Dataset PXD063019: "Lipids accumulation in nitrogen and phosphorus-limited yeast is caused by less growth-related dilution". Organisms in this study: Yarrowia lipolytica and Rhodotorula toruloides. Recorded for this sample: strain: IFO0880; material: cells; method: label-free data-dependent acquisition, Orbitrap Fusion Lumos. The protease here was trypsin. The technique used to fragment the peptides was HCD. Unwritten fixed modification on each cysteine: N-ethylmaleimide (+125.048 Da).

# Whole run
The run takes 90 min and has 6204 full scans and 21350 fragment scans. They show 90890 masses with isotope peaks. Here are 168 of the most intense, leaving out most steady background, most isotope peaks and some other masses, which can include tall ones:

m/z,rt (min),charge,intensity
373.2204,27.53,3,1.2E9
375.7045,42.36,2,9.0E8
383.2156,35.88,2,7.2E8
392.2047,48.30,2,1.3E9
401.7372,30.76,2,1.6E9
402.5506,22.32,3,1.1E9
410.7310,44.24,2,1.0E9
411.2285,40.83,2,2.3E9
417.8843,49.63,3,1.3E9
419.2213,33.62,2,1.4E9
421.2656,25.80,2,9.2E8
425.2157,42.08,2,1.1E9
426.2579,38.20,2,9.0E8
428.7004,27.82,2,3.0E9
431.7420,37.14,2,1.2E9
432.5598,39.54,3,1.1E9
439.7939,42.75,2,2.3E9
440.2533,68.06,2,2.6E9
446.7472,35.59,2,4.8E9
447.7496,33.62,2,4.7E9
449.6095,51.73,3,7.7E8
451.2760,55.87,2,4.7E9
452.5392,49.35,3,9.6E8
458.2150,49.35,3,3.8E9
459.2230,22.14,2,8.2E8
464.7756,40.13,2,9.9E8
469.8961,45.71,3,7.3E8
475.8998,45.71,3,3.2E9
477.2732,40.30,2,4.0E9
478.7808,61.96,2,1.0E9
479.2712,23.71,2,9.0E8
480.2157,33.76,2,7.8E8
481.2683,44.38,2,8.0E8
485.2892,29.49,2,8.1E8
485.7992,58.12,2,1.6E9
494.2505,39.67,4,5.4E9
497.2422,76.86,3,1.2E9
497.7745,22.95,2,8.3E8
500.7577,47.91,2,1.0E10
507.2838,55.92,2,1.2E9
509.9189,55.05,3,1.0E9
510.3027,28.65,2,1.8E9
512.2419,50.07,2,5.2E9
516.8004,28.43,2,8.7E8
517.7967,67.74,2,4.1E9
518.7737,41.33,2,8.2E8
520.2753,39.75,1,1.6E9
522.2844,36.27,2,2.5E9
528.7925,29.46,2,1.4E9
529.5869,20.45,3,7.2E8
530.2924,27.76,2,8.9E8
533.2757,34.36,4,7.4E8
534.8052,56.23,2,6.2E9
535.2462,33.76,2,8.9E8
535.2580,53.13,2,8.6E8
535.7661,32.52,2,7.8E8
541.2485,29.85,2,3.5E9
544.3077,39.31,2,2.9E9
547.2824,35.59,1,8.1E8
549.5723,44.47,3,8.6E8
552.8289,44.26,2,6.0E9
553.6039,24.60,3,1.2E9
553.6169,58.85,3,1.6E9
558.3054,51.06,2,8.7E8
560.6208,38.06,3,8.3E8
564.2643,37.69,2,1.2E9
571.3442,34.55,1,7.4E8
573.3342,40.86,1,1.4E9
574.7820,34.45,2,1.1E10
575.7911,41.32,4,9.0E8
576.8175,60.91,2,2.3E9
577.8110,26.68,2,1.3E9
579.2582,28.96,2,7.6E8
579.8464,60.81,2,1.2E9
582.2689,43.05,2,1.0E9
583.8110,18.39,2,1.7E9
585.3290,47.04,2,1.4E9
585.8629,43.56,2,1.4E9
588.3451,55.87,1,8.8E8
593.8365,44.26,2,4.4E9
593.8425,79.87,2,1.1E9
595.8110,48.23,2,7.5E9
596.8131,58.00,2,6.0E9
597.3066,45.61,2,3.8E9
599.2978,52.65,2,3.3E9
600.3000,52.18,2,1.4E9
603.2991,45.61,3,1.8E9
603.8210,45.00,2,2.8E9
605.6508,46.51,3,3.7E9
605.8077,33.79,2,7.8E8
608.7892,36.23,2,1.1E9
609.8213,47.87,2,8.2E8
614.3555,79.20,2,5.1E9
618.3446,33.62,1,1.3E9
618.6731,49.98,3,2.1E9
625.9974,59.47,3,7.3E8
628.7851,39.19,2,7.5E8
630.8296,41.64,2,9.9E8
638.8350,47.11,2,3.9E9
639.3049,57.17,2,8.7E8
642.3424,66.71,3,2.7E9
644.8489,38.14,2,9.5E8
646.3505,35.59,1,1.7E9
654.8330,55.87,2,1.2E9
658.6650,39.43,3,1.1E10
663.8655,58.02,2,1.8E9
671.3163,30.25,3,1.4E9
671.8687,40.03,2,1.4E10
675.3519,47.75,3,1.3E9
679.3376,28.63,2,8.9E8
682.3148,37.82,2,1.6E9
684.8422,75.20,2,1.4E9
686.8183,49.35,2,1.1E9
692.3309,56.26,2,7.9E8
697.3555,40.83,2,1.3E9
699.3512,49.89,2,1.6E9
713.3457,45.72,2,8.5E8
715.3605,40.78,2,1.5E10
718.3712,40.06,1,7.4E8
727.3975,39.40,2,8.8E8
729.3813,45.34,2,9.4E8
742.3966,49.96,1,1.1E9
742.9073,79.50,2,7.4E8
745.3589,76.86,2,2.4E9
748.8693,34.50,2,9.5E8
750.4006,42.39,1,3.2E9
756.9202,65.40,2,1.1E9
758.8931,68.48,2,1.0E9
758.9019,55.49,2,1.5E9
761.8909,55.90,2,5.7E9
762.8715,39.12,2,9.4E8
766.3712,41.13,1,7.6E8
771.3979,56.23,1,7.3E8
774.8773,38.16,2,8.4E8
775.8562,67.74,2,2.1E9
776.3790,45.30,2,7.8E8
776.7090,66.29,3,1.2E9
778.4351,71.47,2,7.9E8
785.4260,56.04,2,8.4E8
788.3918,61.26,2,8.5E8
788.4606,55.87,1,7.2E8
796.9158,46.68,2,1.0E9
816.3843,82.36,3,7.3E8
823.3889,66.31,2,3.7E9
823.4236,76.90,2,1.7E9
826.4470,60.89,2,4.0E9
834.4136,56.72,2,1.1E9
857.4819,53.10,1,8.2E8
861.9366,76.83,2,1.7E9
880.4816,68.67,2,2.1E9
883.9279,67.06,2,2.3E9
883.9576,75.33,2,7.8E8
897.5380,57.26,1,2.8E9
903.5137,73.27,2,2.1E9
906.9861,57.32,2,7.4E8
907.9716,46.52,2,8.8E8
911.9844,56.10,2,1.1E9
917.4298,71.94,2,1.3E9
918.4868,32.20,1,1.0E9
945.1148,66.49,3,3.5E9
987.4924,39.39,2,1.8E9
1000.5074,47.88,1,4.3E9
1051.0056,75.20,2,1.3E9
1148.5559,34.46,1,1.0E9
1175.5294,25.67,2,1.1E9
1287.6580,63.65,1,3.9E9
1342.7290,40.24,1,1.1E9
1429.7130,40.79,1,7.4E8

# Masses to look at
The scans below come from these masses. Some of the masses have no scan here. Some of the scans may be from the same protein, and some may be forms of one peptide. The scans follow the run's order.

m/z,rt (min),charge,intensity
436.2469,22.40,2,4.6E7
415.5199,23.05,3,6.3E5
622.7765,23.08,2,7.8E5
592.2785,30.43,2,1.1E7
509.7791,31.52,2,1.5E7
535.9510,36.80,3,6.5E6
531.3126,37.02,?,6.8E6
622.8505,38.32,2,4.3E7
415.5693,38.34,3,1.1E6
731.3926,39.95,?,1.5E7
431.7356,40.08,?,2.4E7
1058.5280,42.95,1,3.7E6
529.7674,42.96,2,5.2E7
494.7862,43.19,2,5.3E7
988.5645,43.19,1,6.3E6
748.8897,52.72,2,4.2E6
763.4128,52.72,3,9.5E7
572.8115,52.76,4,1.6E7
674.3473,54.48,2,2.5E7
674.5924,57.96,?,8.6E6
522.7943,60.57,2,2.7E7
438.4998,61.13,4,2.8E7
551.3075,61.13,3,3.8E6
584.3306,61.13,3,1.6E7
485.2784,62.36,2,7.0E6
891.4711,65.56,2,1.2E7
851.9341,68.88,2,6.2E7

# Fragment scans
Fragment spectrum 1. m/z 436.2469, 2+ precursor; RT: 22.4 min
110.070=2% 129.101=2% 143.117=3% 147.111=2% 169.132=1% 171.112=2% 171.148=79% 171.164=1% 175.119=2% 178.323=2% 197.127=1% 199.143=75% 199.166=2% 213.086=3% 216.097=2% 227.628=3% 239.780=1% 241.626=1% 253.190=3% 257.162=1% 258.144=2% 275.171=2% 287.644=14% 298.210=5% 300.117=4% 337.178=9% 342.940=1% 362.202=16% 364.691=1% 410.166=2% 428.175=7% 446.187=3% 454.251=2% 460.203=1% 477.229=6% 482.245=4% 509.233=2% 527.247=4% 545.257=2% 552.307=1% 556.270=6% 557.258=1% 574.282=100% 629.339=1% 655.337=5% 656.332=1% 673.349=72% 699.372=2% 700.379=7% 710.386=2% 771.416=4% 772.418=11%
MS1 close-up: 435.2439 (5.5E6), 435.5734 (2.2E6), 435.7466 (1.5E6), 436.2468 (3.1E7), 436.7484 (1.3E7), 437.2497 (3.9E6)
Putative peptide: VVVPDSQK
Confidence: 0.99
Identified fragments: 574.282 = y5 | 171.148 = a2 | 199.143 = b2 | 673.349 = y6 | 362.202 = y3 | 287.644 = y5^2 | 772.418 = y7 | 337.178 = y6^2 | 428.175 = PDSQ internal | 477.229 = y4 | 556.270 = y5-18 | 298.210 = b3 | 655.337 = y6-18 | 300.117 = PDS internal | 213.086 = PD internal | 275.171 = y2 | 147.111 = y1 | 129.101 = y1-18 | 216.097 = SQ internal | 258.144 = y2-17 | 557.258 = y5-17 | 197.127 = VP internal | 460.203 = y4-17 | 169.132 = VP-28 internal | 257.162 = y2-18

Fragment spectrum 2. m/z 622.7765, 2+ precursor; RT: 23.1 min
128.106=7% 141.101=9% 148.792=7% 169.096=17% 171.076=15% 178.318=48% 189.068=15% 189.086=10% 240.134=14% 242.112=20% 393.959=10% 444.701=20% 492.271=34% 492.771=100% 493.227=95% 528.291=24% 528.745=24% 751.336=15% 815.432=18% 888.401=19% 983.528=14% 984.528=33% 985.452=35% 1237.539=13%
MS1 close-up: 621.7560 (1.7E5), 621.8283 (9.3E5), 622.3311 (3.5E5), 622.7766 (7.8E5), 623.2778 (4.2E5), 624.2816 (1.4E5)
Putative peptide: GMAPHENEGFR
Confidence: 0.90
Identified fragments: 493.227 = y8^2 | 985.452 = y8 | 528.745 = y9^2 | 444.701 = y7^2 | 888.401 = y7 | 189.068 = b2 | 751.336 = y6

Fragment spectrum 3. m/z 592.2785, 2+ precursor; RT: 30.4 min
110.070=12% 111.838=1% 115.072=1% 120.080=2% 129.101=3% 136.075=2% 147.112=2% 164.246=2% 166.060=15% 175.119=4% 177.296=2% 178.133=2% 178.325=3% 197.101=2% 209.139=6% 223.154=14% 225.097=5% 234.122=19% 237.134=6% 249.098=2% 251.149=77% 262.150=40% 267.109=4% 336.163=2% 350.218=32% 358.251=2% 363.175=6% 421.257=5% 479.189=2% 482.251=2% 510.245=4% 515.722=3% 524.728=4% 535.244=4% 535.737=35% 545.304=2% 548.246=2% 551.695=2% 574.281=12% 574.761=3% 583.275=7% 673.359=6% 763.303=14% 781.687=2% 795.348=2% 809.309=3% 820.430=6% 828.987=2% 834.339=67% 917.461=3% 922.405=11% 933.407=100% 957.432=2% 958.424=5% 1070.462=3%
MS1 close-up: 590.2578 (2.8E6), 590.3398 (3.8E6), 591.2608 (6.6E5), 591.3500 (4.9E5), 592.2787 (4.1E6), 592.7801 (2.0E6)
Putative peptide: LHVACTGDSR
Confidence: 0.99
Identified fragments: 933.407 = y8 | 251.149 = b2 | 834.339 = y7 | 262.150 = y2 | 535.737 = y9^2 | 350.218 = b3 | 763.303 = y6 | 223.154 = a2 | 110.070 = H immonium | 922.405 = b8 | 583.275 = precursor-18^2 | 237.134 = HV internal | 209.139 = HV-28 internal | 421.257 = b4 | 175.119 = y1 | 535.244 = y5 | 1070.462 = y9

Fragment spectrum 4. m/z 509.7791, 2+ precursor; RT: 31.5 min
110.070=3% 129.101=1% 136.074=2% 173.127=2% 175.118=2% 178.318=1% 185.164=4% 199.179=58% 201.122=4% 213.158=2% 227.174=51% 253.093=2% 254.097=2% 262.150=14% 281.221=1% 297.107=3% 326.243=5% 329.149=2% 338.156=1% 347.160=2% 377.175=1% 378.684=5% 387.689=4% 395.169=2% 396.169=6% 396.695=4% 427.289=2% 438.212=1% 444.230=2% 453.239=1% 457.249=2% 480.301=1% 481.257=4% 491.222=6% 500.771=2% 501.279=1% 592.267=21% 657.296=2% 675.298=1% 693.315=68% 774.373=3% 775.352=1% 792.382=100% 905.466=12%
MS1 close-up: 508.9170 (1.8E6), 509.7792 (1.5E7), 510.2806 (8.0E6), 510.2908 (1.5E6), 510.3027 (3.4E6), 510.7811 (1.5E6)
Putative peptide: LLVTTNDSR
Confidence: 0.99
Identified fragments: 792.382 = y7 | 693.315 = y6 | 199.179 = a2 | 227.174 = b2 | 592.267 = y5 | 262.150 = y2 | 905.466 = y8 | 491.222 = y4 | 326.243 = b3 | 396.695 = y7^2 | 201.122 = VT internal | 387.689 = y7-18^2 | 185.164 = LV-28 internal | 774.373 = y7-18 | 213.158 = LV internal | 500.771 = precursor-18^2 | 444.230 = y8-18^2 | 173.127 = VT-28 internal | 175.118 = y1 | 347.160 = y6^2 | 427.289 = b4 | 453.239 = y8^2 | 675.298 = y6-18 | 775.352 = y7-17 | 377.175 = y3 | 338.156 = y6-18^2

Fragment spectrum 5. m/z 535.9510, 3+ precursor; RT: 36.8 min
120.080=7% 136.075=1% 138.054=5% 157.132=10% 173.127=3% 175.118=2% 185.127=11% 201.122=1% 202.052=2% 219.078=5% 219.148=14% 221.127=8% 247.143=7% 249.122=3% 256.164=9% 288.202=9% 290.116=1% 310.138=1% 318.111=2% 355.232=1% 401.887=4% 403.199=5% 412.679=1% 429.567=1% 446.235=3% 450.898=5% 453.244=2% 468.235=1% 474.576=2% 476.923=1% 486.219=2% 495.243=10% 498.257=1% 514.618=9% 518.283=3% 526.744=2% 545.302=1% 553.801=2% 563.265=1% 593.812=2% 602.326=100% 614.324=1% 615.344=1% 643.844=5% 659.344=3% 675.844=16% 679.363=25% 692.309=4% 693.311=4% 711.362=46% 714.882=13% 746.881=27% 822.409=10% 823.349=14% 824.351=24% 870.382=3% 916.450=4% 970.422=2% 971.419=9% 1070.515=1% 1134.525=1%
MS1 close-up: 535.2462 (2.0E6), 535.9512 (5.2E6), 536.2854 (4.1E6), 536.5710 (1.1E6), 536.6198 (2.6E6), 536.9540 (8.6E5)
Putative peptide: LAAM(ox)PAYTRPTEIR
Confidence: 0.99
Identified fragments: 602.326 = y10^2 | 711.362 = y12^2 | 746.881 = y13^2 | 679.363 = y12-64^2 | 675.844 = y11^2 | 714.882 = y13-64^2 | 185.127 = b2 | 157.132 = a2 | 514.618 = precursor-64^3 | 288.202 = y2 | 256.164 = b3 | 219.078 = AM(ox) internal | 450.898 = y11^3 | 643.844 = y11-64^2 | 403.199 = b4 | 518.283 = y8^2 | 474.576 = y12^3 | 553.801 = y9^2 | 593.812 = y10-17^2 | 175.118 = y1 | 290.116 = AAM(ox) internal | 615.344 = y5 | 498.257 = y13^3 | 136.075 = Y immonium

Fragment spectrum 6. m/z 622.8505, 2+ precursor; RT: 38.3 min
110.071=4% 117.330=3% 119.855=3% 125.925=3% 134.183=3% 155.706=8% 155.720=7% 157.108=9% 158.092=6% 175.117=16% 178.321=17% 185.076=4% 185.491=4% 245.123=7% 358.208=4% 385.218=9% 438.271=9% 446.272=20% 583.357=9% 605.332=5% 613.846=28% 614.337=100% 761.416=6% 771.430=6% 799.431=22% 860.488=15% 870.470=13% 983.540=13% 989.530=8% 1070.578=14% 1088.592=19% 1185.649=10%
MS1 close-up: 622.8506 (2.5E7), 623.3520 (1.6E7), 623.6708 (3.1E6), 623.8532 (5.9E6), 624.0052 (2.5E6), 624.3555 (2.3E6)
Putative peptide: RVEVVSEALSR
Confidence: 0.99
Identified fragments: 614.337 = precursor-17^2 | 613.846 = precursor-18^2 | 799.431 = b7 | 446.272 = y4 | 1088.592 = y10 | 175.117 = y1 | 860.488 = y8 | 1070.578 = b10 | 983.540 = b9 | 870.470 = b8 | 385.218 = b3 | 157.108 = y1-18 | 583.357 = b5 | 989.530 = y9 | 245.123 = y2-17 | 761.416 = y7 | 771.430 = a7 | 158.092 = y1-17 | 358.208 = y3-17

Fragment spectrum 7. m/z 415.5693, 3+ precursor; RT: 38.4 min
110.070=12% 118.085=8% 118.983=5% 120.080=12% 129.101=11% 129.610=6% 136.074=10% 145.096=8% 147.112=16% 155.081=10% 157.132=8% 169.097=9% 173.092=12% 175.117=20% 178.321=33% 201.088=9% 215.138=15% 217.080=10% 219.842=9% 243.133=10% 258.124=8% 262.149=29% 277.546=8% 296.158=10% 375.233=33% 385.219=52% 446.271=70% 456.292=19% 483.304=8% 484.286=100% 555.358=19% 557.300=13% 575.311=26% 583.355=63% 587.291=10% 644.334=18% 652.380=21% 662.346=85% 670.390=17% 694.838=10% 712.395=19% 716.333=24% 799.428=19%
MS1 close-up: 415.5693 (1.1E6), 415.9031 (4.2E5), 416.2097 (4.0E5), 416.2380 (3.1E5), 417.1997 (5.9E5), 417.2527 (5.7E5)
The same neutral mass as scan 6, at another charge and at about the same time. The peaks in common include scan 6's b3, b5, b7, y1 and y4.
Putative peptide: RVEVVSEALSR
Confidence: 0.99
Identified fragments: 484.286 = b4 | 662.346 = y6 | 446.271 = y4 | 583.355 = b5 | 385.219 = b3 | 375.233 = y3 | 262.149 = y2 | 575.311 = y5 | 652.380 = b6-18 | 175.117 = y1 | 799.428 = b7 | 555.358 = a5 | 456.292 = a4 | 644.334 = y6-18 | 670.390 = b6 | 557.300 = y5-18 | 120.080 = b2-17^2 | 173.092 = EA-28 internal | 217.080 = SE internal | 201.088 = EA internal

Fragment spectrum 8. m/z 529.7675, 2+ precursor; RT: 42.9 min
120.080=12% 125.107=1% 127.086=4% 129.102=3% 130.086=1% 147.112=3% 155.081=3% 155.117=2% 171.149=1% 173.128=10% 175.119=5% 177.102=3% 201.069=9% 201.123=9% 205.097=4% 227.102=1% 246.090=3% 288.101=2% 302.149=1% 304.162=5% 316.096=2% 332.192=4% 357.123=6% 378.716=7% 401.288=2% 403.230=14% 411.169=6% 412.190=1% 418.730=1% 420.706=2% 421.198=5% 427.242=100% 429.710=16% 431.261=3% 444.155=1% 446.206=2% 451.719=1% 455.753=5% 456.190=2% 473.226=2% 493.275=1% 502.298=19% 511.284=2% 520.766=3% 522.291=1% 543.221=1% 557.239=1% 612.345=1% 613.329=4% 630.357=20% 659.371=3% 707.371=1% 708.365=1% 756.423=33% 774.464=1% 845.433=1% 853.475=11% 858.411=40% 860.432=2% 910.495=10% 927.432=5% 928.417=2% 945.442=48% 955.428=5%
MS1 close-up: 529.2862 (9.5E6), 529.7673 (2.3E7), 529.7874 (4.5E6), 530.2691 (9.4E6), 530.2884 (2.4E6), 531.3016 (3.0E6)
Putative peptide: LSCQVVER
Confidence: 0.99
Identified fragments: 945.442 = y7 | 858.411 = y6 | 630.357 = y5 | 502.298 = y4 | 429.710 = y6^2 | 403.230 = y3 | 173.128 = a2 | 201.123 = b2 | 357.123 = CQ internal | 411.169 = b3-18 | 175.119 = y1 | 304.162 = y2 | 421.198 = y6-17^2 | 927.432 = y7-18 | 613.329 = y5-17 | 520.766 = precursor-18^2 | 473.226 = y7^2 | 288.101 = SC-28 internal | 316.096 = SC internal | 420.706 = y6-18^2 | 928.417 = y7-17 | 456.190 = CQV internal | 444.155 = SCQ internal | 557.239 = b4 | 612.345 = y5-18 | 543.221 = SCQV internal
Probable co-eluting peptide: FGPPEVVGQK/2 at m/z 529.29, with 147.112 = y1 | 205.097 = b2 | 302.149 = b3 | 332.192 = y3 | 431.261 = y4 | 659.371 = y6 | 756.423 = y7 | 853.475 = y8 | 910.495 = y9

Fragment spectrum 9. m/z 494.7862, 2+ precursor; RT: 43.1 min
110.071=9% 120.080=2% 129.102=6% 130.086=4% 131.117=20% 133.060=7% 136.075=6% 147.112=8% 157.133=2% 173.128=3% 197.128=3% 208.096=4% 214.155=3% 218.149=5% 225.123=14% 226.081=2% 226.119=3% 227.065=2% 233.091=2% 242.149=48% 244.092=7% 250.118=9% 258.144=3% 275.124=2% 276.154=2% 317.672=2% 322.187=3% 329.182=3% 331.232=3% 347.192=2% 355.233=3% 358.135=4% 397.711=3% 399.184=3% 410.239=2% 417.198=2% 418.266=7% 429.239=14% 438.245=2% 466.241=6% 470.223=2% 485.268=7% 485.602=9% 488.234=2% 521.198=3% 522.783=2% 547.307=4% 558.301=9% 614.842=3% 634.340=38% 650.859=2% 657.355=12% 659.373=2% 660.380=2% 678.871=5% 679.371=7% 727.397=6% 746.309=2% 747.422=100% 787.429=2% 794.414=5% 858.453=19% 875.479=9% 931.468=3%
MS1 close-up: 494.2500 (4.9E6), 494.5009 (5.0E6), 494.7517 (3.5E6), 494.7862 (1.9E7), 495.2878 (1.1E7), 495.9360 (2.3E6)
Putative peptide: LQISESLAK
Confidence: 0.99
Identified fragments: 747.422 = y7 | 242.149 = b2 | 634.340 = y6 | 858.453 = y8-17 | 225.123 = b2-17 | 429.239 = y8-18^2 | 875.479 = y8 | 147.112 = y1 | 418.266 = y4 | 129.102 = y1-18 | 218.149 = y2 | 130.086 = y1-17 | 547.307 = y5 | 331.232 = y3 | 214.155 = a2 | 355.233 = b3 | 329.182 = QIS internal | 417.198 = ISES internal | 438.245 = y8^2 | 317.672 = y6^2
Probable co-eluting peptide: DQNYPGAIAIHHPNVAEK/4 at m/z 494.25, with 244.092 = b2 | 276.154 = y2 | 347.192 = y3 | 358.135 = b3 | 521.198 = b4 | 657.355 = y6 | 746.309 = b7 | 794.414 = y7 | 931.468 = y8

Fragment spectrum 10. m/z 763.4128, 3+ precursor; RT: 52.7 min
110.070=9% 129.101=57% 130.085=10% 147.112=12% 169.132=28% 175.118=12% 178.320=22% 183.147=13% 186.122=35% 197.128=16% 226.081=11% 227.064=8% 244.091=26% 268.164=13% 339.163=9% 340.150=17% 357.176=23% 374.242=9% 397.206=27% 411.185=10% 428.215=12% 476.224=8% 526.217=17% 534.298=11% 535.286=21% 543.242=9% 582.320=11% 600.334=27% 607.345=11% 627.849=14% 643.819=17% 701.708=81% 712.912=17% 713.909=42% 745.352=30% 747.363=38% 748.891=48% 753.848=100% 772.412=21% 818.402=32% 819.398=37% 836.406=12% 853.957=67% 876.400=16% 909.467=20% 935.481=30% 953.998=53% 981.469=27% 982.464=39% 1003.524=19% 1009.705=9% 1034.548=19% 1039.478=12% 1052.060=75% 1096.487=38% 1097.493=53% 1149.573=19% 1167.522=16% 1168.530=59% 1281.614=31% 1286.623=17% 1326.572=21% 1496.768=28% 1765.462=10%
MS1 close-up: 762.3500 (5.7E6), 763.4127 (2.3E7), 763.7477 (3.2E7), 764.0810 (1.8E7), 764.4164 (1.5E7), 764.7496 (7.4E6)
Putative peptide: GKPVAEPIPIHDVYATPEVQK
Confidence: 0.99
Identified fragments: 701.708 = y19^3 | 1052.060 = y19^2 | 853.957 = y15^2 | 129.101 = y1-18 | 953.998 = y17^2 | 748.891 = y13^2 | 186.122 = b2 | 935.481 = y8 | 1496.768 = y13 | 600.334 = y5 | 397.206 = PVAE internal | 357.176 = EVQ internal | 772.412 = y7 | 909.467 = y16-18^2 | 1149.573 = y10 | 1003.524 = y18^2 | 1034.548 = y9 | 1286.623 = y11 | 643.819 = y11^2 | 627.849 = b12^2 | 268.164 = PVA internal | 147.112 = y1 | 582.320 = b6 | 607.345 = PVAEPI internal | 130.085 = y1-17 | 110.070 = H immonium | 374.242 = y3 | 339.163 = EVQ-18 internal
Probable co-eluting peptide: QATEGYEDGWELK/2 at m/z 763.34, with 747.363 = y6 | 876.400 = y7 | 1096.487 = y9 | 1326.572 = y11

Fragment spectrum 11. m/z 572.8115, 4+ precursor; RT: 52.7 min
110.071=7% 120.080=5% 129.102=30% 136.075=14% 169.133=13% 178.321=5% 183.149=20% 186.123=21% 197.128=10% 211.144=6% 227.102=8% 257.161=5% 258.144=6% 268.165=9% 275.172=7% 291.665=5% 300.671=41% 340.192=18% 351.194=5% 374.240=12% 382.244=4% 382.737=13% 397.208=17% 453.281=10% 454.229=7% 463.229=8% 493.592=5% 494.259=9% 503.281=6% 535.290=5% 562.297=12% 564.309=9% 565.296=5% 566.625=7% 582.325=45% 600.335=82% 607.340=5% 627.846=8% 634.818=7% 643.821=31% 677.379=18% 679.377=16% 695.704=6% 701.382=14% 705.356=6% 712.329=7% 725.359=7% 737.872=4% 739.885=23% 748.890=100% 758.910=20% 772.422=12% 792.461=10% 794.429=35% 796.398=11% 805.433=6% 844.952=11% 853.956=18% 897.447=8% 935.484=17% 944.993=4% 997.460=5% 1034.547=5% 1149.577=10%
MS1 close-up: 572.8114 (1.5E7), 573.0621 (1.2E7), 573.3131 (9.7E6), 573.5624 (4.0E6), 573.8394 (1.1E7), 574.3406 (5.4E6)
Same neutral mass as scan 10, in a different charge state and at about the same time. The peaks in common include scan 10's y5, y7, y8, y9, y10, y11^2, y13^2 and y15^2.
Putative peptide: GKPVAEPIPIHDVYATPEVQK
Confidence: 0.99
Identified fragments: 748.890 = y13^2 | 600.335 = y5 | 582.325 = b6 | 300.671 = y5^2 | 794.429 = b15^2 | 643.821 = y11^2 | 129.102 = y1-18 | 739.885 = y13-18^2 | 186.123 = b2 | 758.910 = b14^2 | 183.149 = PI-28 internal | 340.192 = b7^2 | 677.379 = b13^2 | 853.956 = y15^2 | 935.484 = y8 | 397.208 = PVAE internal | 679.377 = b7 | 701.382 = y6 | 136.075 = Y immonium | 169.133 = PV-28 internal | 562.297 = PIHDV internal | 772.422 = y7 | 374.240 = y3 | 844.952 = b16^2 | 453.281 = b5 | 1149.577 = y10 | 792.461 = b8 | 197.128 = PV internal | 268.165 = PVA internal | 564.309 = b6-18 | 494.259 = PVAEP internal | 627.846 = b12^2 | 227.102 = EP internal | 463.229 = PIHD internal | 725.359 = PIHDVY internal | 634.818 = y11-18^2 | 454.229 = PEVQ internal | 275.172 = y2 | 110.071 = H immonium | 503.281 = y4 | 258.144 = y2-17 | 211.144 = PI internal | 805.433 = y14^2 | 565.296 = b6-17 | 607.340 = PVAEPI internal | 291.665 = b6^2 | 351.194 = y6^2 | 1034.547 = y9 | 257.161 = y2-18 | 944.993 = y17-18^2 | 382.244 = b4

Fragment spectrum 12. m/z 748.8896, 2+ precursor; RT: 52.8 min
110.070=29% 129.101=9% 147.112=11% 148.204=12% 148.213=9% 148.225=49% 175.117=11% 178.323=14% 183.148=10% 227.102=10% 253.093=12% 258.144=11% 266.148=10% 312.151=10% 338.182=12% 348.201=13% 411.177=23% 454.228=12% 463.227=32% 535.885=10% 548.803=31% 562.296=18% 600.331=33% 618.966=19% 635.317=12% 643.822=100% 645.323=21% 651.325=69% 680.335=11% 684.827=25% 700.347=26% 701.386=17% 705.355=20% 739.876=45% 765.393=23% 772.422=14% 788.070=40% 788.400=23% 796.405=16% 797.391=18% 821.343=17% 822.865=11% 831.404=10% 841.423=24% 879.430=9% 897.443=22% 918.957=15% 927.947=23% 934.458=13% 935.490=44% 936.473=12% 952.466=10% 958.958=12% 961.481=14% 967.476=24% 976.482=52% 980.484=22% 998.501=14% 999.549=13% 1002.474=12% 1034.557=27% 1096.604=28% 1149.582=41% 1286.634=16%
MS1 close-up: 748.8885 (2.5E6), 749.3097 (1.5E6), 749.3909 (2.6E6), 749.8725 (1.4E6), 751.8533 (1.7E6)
Compared with scan 10, the neutral mass is about 791.45 Da lighter. The two peak together, so the shorter may have broken off the longer in the ion source. The peaks in common include that scan's y1, y5, y7, y8, y9, y10, y11 and y11^2.
Putative peptide: PIHDVYATPEVQK
Confidence: 0.99
Identified fragments: 643.822 = y11^2 | 976.482 = b9-18 | 739.876 = precursor-18^2 | 935.490 = y8 | 1149.582 = y10 | 600.331 = y5 | 463.227 = b4 | 110.070 = H immonium | 1034.557 = y9 | 897.443 = b8 | 562.296 = b5 | 701.386 = y6 | 796.405 = b7 | 1286.634 = y11 | 772.422 = y7 | 348.201 = b3 | 635.317 = y11-17^2 | 253.093 = HD internal | 454.228 = PEVQ internal | 147.112 = y1 | 258.144 = y2-17 | 183.148 = a2 | 227.102 = PE internal | 879.430 = b8-18 | 129.101 = y1-18

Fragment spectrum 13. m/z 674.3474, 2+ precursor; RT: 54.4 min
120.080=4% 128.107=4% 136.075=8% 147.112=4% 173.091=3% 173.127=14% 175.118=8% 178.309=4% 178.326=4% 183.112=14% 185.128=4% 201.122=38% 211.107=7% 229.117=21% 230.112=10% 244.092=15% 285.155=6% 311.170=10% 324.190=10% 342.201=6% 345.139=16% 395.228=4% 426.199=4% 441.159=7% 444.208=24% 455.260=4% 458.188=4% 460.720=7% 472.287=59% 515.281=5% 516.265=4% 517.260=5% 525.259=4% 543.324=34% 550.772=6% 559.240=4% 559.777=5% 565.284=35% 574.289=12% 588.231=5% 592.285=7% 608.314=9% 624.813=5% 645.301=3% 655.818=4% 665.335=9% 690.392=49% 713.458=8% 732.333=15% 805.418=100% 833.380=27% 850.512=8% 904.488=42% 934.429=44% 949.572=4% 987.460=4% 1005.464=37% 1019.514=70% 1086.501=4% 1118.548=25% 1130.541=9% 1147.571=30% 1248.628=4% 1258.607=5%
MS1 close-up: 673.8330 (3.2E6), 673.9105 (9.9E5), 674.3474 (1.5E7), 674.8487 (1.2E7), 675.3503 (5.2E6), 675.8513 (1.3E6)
Putative peptide: VTQDVDFAPSLR
Confidence: 0.99
Identified fragments: 805.418 = y7 | 1019.514 = y9 | 472.287 = y4 | 690.392 = y6 | 904.488 = y8 | 201.122 = b2 | 565.284 = y10-18^2 | 543.324 = y5 | 1147.571 = y10 | 444.208 = b4 | 345.139 = TQD internal | 244.092 = QD internal | 183.112 = b2-18 | 173.127 = a2 | 574.289 = y10^2 | 311.170 = b3-18 | 230.112 = TQ internal | 1130.541 = y10-17 | 175.118 = y1 | 624.813 = y11^2 | 120.080 = F immonium | 1248.628 = y11 | 455.260 = y4-17 | 426.199 = b4-18 | 458.188 = QDVD internal

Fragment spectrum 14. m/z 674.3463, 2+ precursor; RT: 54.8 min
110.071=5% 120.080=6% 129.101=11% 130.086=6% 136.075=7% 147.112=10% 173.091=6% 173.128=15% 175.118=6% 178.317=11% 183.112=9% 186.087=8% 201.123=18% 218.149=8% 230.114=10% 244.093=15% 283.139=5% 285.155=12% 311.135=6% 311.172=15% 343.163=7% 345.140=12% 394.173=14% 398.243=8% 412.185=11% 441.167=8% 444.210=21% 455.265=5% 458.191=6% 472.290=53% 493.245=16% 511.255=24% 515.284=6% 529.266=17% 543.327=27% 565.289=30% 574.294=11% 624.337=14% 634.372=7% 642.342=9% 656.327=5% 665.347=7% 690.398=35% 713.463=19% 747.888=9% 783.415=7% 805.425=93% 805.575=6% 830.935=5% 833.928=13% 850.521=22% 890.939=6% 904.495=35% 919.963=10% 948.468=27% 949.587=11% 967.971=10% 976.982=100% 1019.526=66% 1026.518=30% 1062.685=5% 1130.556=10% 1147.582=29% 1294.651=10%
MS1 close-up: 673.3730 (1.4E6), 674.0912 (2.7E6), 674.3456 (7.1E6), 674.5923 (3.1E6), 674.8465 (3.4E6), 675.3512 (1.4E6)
Same precursor as scan 13 and at about the same time. The peaks in common include that scan's y4, y5, y6, y7, y8, y9, y10 and y10^2.
Putative peptide: VTQDVDFAPSLR
Confidence: 0.99
Identified fragments: 805.425 = y7 | 1019.526 = y9 | 472.290 = y4 | 904.495 = y8 | 690.398 = y6 | 565.289 = y10-18^2 | 1147.582 = y10 | 543.327 = y5 | 444.210 = b4 | 201.123 = b2 | 311.172 = b3-18 | 173.128 = a2 | 244.093 = QD internal | 345.140 = TQD internal | 574.294 = y10^2 | 1130.556 = y10-17 | 230.114 = TQ internal | 183.112 = b2-18 | 665.347 = precursor-18^2 | 343.163 = QDV internal | 120.080 = F immonium | 458.191 = QDVD internal | 175.118 = y1 | 455.265 = y4-17

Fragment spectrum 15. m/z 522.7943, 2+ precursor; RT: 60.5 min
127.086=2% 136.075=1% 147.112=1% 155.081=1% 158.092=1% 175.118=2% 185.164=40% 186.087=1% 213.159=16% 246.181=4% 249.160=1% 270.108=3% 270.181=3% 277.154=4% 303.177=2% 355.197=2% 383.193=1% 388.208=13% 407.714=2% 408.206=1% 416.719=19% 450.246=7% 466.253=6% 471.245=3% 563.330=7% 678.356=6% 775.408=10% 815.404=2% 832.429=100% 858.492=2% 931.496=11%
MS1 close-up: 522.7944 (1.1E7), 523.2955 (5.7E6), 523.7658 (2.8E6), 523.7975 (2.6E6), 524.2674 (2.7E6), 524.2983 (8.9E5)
Putative peptide: IVGPDLFQR
Confidence: 0.99
Identified fragments: 832.429 = y7 | 185.164 = a2 | 416.719 = y7^2 | 213.159 = b2 | 388.208 = y6^2 | 931.496 = y8 | 775.408 = y6 | 450.246 = y3 | 563.330 = y4 | 466.253 = y8^2 | 678.356 = y5 | 270.181 = b3 | 270.108 = GPD internal | 175.118 = y1 | 303.177 = y2 | 127.086 = GP-28 internal | 815.404 = y7-17 | 407.714 = y7-18^2 | 158.092 = y1-17 | 155.081 = GP internal | 383.193 = GPDL internal | 408.206 = y7-17^2

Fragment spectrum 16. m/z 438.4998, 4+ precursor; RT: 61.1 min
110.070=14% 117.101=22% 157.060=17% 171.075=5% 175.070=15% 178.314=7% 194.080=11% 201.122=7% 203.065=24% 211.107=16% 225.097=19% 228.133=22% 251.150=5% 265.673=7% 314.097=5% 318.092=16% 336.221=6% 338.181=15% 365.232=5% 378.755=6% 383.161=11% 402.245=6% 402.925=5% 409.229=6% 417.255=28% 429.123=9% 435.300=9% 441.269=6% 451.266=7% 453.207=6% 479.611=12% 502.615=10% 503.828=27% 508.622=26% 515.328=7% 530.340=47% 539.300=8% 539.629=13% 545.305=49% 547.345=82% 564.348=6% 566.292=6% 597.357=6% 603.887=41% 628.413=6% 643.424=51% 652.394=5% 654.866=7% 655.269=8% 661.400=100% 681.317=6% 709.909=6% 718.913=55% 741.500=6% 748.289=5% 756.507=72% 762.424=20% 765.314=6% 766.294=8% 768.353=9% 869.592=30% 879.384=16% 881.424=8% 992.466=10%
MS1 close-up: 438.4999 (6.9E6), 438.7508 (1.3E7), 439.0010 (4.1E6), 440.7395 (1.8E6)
Putative peptide: VQSDDISHILLLNRK
Confidence: 0.99
Identified fragments: 661.400 = y11^2 | 547.345 = y9^2 | 756.507 = y6 | 718.913 = y12^2 | 643.424 = y5 | 530.340 = y4 | 603.887 = y10^2 | 869.592 = y7 | 417.255 = y3 | 503.828 = y8^2 | 508.622 = y13^3 | 203.065 = SD internal | 228.133 = b2 | 762.424 = y13^2 | 225.097 = SH internal | 318.092 = SDD internal | 211.107 = b2-17 | 175.070 = SD-28 internal | 338.181 = ISH internal | 110.070 = H immonium | 479.611 = y12^3 | 435.300 = y7^2 | 451.266 = ISHI internal | 265.673 = y4^2 | 201.122 = IS internal | 453.207 = DISH internal | 709.909 = y12-18^2 | 441.269 = y11^3 | 378.755 = y6^2 | 336.221 = y8^3 | 402.925 = y10^3 | 652.394 = y11-18^2 | 251.150 = HI internal | 365.232 = y9^3

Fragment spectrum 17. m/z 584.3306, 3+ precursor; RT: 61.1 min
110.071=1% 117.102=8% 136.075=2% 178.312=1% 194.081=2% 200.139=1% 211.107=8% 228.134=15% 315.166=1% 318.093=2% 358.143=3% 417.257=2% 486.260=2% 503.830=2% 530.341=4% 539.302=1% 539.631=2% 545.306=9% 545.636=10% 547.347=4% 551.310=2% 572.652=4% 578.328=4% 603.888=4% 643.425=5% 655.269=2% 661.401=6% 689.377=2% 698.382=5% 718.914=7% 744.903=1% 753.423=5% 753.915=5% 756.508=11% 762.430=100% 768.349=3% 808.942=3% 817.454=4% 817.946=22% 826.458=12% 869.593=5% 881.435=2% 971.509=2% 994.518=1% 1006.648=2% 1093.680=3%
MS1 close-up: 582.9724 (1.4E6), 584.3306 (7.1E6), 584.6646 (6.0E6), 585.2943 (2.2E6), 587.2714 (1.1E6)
Same neutral mass as scan 16, at another charge and at about the same time. Shared peaks include that scan's y6, y7, y8^2, y9^2, y10^2, y11^2, y12^2 and y13^2.
Putative peptide: VQSDDISHILLLNRK
Confidence: 0.99
Identified fragments: 762.430 = y13^2 | 817.946 = y14-17^2 | 228.134 = b2 | 826.458 = y14^2 | 756.508 = y6 | 211.107 = b2-17 | 718.914 = y12^2 | 661.401 = y11^2 | 643.425 = y5 | 869.593 = y7 | 753.423 = y13-18^2 | 753.915 = y13-17^2 | 547.347 = y9^2 | 530.341 = y4 | 603.888 = y10^2 | 817.454 = y14-18^2 | 578.328 = precursor-18^3 | 1093.680 = y9 | 503.830 = y8^2 | 417.257 = y3 | 318.093 = SDD internal | 1006.648 = y8 | 551.310 = y14^3 | 110.071 = H immonium | 200.139 = a2 | 315.166 = b3

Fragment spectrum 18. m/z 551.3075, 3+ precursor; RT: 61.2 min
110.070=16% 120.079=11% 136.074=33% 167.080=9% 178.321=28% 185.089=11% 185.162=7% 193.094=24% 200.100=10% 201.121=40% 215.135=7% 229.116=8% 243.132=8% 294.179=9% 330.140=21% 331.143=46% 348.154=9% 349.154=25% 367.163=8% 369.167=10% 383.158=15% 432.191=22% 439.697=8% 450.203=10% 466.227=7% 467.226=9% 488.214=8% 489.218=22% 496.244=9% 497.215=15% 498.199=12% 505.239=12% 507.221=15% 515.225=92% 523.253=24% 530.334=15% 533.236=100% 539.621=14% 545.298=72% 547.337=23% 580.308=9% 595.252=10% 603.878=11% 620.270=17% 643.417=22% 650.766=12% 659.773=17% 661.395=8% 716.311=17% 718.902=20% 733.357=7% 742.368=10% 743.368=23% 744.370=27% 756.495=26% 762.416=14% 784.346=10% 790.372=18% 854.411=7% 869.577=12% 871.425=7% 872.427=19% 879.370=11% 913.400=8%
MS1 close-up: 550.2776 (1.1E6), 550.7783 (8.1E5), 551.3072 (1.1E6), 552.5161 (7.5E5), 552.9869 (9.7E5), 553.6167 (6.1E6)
Relative to scan 17, this peptide measures about 99.07 Da lighter. The two peak together, so the shorter may have broken off the longer in the ion source. The peaks in common include that scan's y5, y6, y7, y9^2, y10^2, y11^2, y12^2 and y13^2.
Putative peptide: QSDDISHILLLNRK
Confidence: 0.99
Identified fragments: 545.298 = precursor-18^3 | 756.495 = y6 | 547.337 = y9^2 | 643.417 = y5 | 718.902 = y12^2 | 110.070 = H immonium | 383.158 = b7-18^2 | 530.334 = y4 | 762.416 = y13^2 | 505.239 = b9^2 | 869.577 = y7 | 603.878 = y10^2 | 879.370 = b8-17 | 496.244 = b9-18^2 | 661.395 = y11^2 | 439.697 = b8-18^2

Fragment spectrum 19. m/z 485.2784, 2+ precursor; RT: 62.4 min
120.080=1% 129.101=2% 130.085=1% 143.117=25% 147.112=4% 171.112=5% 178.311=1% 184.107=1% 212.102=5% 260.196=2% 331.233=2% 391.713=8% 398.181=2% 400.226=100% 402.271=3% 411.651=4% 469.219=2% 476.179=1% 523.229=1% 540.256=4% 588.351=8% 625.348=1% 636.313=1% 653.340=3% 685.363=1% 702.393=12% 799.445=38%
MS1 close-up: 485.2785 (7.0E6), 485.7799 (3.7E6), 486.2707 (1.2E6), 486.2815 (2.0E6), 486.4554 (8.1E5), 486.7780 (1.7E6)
Putative peptide: GLPNWAALK
Confidence: 0.99
Identified fragments: 400.226 = y7^2 | 799.445 = y7 | 143.117 = a2 | 702.393 = y6 | 588.351 = y5 | 391.713 = y7-17^2 | 212.102 = PN internal | 171.112 = b2 | 147.112 = y1 | 540.256 = PNWAA internal | 653.340 = PNWAAL internal | 402.271 = y4 | 129.101 = y1-18 | 331.233 = y3 | 469.219 = PNWA internal | 398.181 = PNW internal | 260.196 = y2 | 130.085 = y1-17 | 184.107 = PN-28 internal | 685.363 = y6-17

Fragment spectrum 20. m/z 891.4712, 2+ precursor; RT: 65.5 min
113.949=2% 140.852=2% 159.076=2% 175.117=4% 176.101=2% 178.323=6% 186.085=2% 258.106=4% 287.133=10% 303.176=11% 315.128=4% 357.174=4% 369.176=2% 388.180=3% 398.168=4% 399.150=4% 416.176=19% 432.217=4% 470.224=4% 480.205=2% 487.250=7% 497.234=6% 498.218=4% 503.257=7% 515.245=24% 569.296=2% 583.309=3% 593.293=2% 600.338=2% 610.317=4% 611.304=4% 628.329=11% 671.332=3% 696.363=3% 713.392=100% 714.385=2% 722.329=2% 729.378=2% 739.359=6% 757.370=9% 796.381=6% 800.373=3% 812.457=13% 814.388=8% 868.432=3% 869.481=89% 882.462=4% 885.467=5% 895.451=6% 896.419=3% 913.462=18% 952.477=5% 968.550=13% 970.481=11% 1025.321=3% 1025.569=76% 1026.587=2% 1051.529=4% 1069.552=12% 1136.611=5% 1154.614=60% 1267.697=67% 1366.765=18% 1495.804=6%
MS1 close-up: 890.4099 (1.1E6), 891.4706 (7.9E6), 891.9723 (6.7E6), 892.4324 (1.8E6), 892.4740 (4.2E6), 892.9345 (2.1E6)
Putative peptide: TGQEVLEGVGVPLAEQR
Confidence: 0.99
Identified fragments: 713.392 = y6 | 869.481 = y8 | 1025.569 = y10 | 1267.697 = y12 | 1154.614 = y11 | 515.245 = b5 | 416.176 = b4 | 913.462 = b9 | 1366.765 = y13 | 968.550 = y9 | 812.457 = y7 | 1069.552 = b11 | 628.329 = b6 | 303.176 = y2 | 970.481 = b10 | 287.133 = b3 | 757.370 = b7 | 814.388 = b8 | 487.250 = a5 | 503.257 = y4 | 895.451 = b9-18 | 497.234 = b5-18 | 739.359 = b7-18 | 796.381 = b8-18 | 1495.804 = y14 | 885.467 = a9 | 952.477 = b10-18 | 1136.611 = y11-18 | 610.317 = b6-18 | 882.462 = precursor-18^2 | 357.174 = QEV internal | 432.217 = y3 | 398.168 = b4-18 | 315.128 = GQE internal | 611.304 = b6-17 | 399.150 = b4-17 | 258.106 = QE internal | 1051.529 = b11-18 | 175.117 = y1 | 498.218 = b5-17 | 696.363 = y6-17 | 388.180 = a4 | 186.085 = GQ internal | 159.076 = b2 | 729.378 = a7 | 569.296 = y11-17^2

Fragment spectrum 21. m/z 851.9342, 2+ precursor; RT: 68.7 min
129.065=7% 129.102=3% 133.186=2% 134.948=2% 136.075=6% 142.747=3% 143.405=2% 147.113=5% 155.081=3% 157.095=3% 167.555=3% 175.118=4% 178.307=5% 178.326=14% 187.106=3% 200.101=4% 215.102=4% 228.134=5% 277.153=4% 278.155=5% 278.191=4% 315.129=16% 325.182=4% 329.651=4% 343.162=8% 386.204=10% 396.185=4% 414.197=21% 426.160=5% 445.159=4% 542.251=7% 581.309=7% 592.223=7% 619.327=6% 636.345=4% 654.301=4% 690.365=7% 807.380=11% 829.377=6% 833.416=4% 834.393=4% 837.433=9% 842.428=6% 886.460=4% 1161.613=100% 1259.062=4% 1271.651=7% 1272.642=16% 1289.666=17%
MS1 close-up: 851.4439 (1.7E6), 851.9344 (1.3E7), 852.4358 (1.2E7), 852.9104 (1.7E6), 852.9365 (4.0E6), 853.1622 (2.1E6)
Putative peptide: GAADVQPNLFATELEK
Confidence: 0.99
Identified fragments: 1161.613 = y10 | 414.197 = b5 | 1289.666 = y11 | 1272.642 = y11-17 | 315.129 = b4 | 386.204 = a5 | 837.433 = y7 | 343.162 = DVQ internal | 690.365 = y6 | 581.309 = y10^2 | 129.065 = b2 | 1271.651 = y11-18 | 542.251 = b6 | 619.327 = y5 | 147.113 = y1 | 228.134 = VQ internal | 396.185 = b5-18 | 200.101 = b3 | 215.102 = DV internal | 187.106 = DV-28 internal | 129.102 = y1-18

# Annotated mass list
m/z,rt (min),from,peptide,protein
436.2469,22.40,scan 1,VVVPDSQK,Tubulin-tyrosine ligase (A0A511KAC9)
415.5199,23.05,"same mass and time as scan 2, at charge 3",GMAPHENEGFR,BY PROTMAP: gi|472581845|gb|EMS19560.1| WD repeat protein 44 [Rhodosporidium toruloides NP11] gi|647402584|emb|CDR48817.1| RHTO0S20e02036g1_1 [Rhodosporidium toruloides] (A0A0K3CMQ7)
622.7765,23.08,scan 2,GMAPHENEGFR,BY PROTMAP: gi|472581845|gb|EMS19560.1| WD repeat protein 44 [Rhodosporidium toruloides NP11] gi|647402584|emb|CDR48817.1| RHTO0S20e02036g1_1 [Rhodosporidium toruloides] (A0A0K3CMQ7)
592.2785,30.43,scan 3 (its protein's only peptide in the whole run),LHVACTGDSR,BY PROTMAP: gi|342321557|gb|EGU13490.1| Phophatase 2C family protein [Rhodotorula glutinis ATCC 204091] (A0A0K3CHU4) (rests on one peptide)
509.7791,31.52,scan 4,LLVTTNDSR,BY PROTMAP: gi|472581845|gb|EMS19560.1| WD repeat protein 44 [Rhodosporidium toruloides NP11] gi|647402584|emb|CDR48817.1| RHTO0S20e02036g1_1 [Rhodosporidium toruloides] (A0A0K3CMQ7)
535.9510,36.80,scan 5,LAAM(ox)PAYTRPTEIR,RHTO0S19e00980g1_1 (A0A061BH03)
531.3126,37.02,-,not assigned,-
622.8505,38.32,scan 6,RVEVVSEALSR,BRO domain-containing protein 1 (A0A0K3CJJ8)
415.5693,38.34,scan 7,RVEVVSEALSR,BRO domain-containing protein 1 (A0A0K3CJJ8)
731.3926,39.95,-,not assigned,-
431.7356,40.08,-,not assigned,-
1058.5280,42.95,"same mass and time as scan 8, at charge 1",LSCQVVER,Tubulin-tyrosine ligase (A0A511KAC9)
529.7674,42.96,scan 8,LSCQVVER,Tubulin-tyrosine ligase (A0A511KAC9)
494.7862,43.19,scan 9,LQISESLAK,BRO domain-containing protein 1 (A0A0K3CJJ8)
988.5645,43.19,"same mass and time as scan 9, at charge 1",LQISESLAK,BRO domain-containing protein 1 (A0A0K3CJJ8)
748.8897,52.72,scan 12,PIHDVYATPEVQK,BRO domain-containing protein 1 (A0A0K3CJJ8)
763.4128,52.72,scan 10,GKPVAEPIPIHDVYATPEVQK,BRO domain-containing protein 1 (A0A0K3CJJ8)
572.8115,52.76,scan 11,GKPVAEPIPIHDVYATPEVQK,BRO domain-containing protein 1 (A0A0K3CJJ8)
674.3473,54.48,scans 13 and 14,VTQDVDFAPSLR,BRO domain-containing protein 1 (A0A0K3CJJ8)
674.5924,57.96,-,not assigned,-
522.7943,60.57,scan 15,IVGPDLFQR,BRO domain-containing protein 1 (A0A0K3CJJ8)
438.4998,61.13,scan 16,VQSDDISHILLLNRK,BRO domain-containing protein 1 (A0A0K3CJJ8)
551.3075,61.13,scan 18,QSDDISHILLLNRK,BRO domain-containing protein 1 (A0A0K3CJJ8)
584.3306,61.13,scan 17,VQSDDISHILLLNRK,BRO domain-containing protein 1 (A0A0K3CJJ8)
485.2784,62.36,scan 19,GLPNWAALK,RHTO0S19e00980g1_1 (A0A061BH03)
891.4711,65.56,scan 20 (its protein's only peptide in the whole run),TGQEVLEGVGVPLAEQR,HIT-like domain-containing protein (A0A2T0ACJ6) (rests on one peptide)
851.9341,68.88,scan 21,GAADVQPNLFATELEK,BRO domain-containing protein 1 (A0A0K3CJJ8)

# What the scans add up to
- Scans 1 and 8: 2 peptides of Tubulin-tyrosine ligase (Rt10032_c01g0441, A0A511KAC9). These scans cover residues 53-60 and 190-197 of its 353 residues.
- Scans 2 and 4: 2 peptides of BY PROTMAP: gi|472581845|gb|EMS19560.1| WD repeat protein 44 [Rhodosporidium toruloides NP11] gi|647402584|emb|CDR48817.1| RHTO0S20e02036g1_1 [Rhodosporidium toruloides] (FGENESH: predicted gene_15.86, A0A0K3CMQ7). These scans cover residues 907-915 and 966-976 of its 1139 residues.
- Scans 5 and 19: 2 peptides of RHTO0S19e00980g1_1 (RHTO0S_19e00980g, A0A061BH03). These scans cover residues 6-14 and 53-66 of its 108 residues.
- Scans 6, 7, 9, 10, 11, 12, 13, 14, 15, 16, 17, 18 and 21: 9 peptides of BRO domain-containing protein 1 (FGENESH: predicted gene_11.201, A0A0K3CJJ8). These scans cover residues 14-25, 266-274, 346-375, 589-599 and 618-648 of its 965 residues.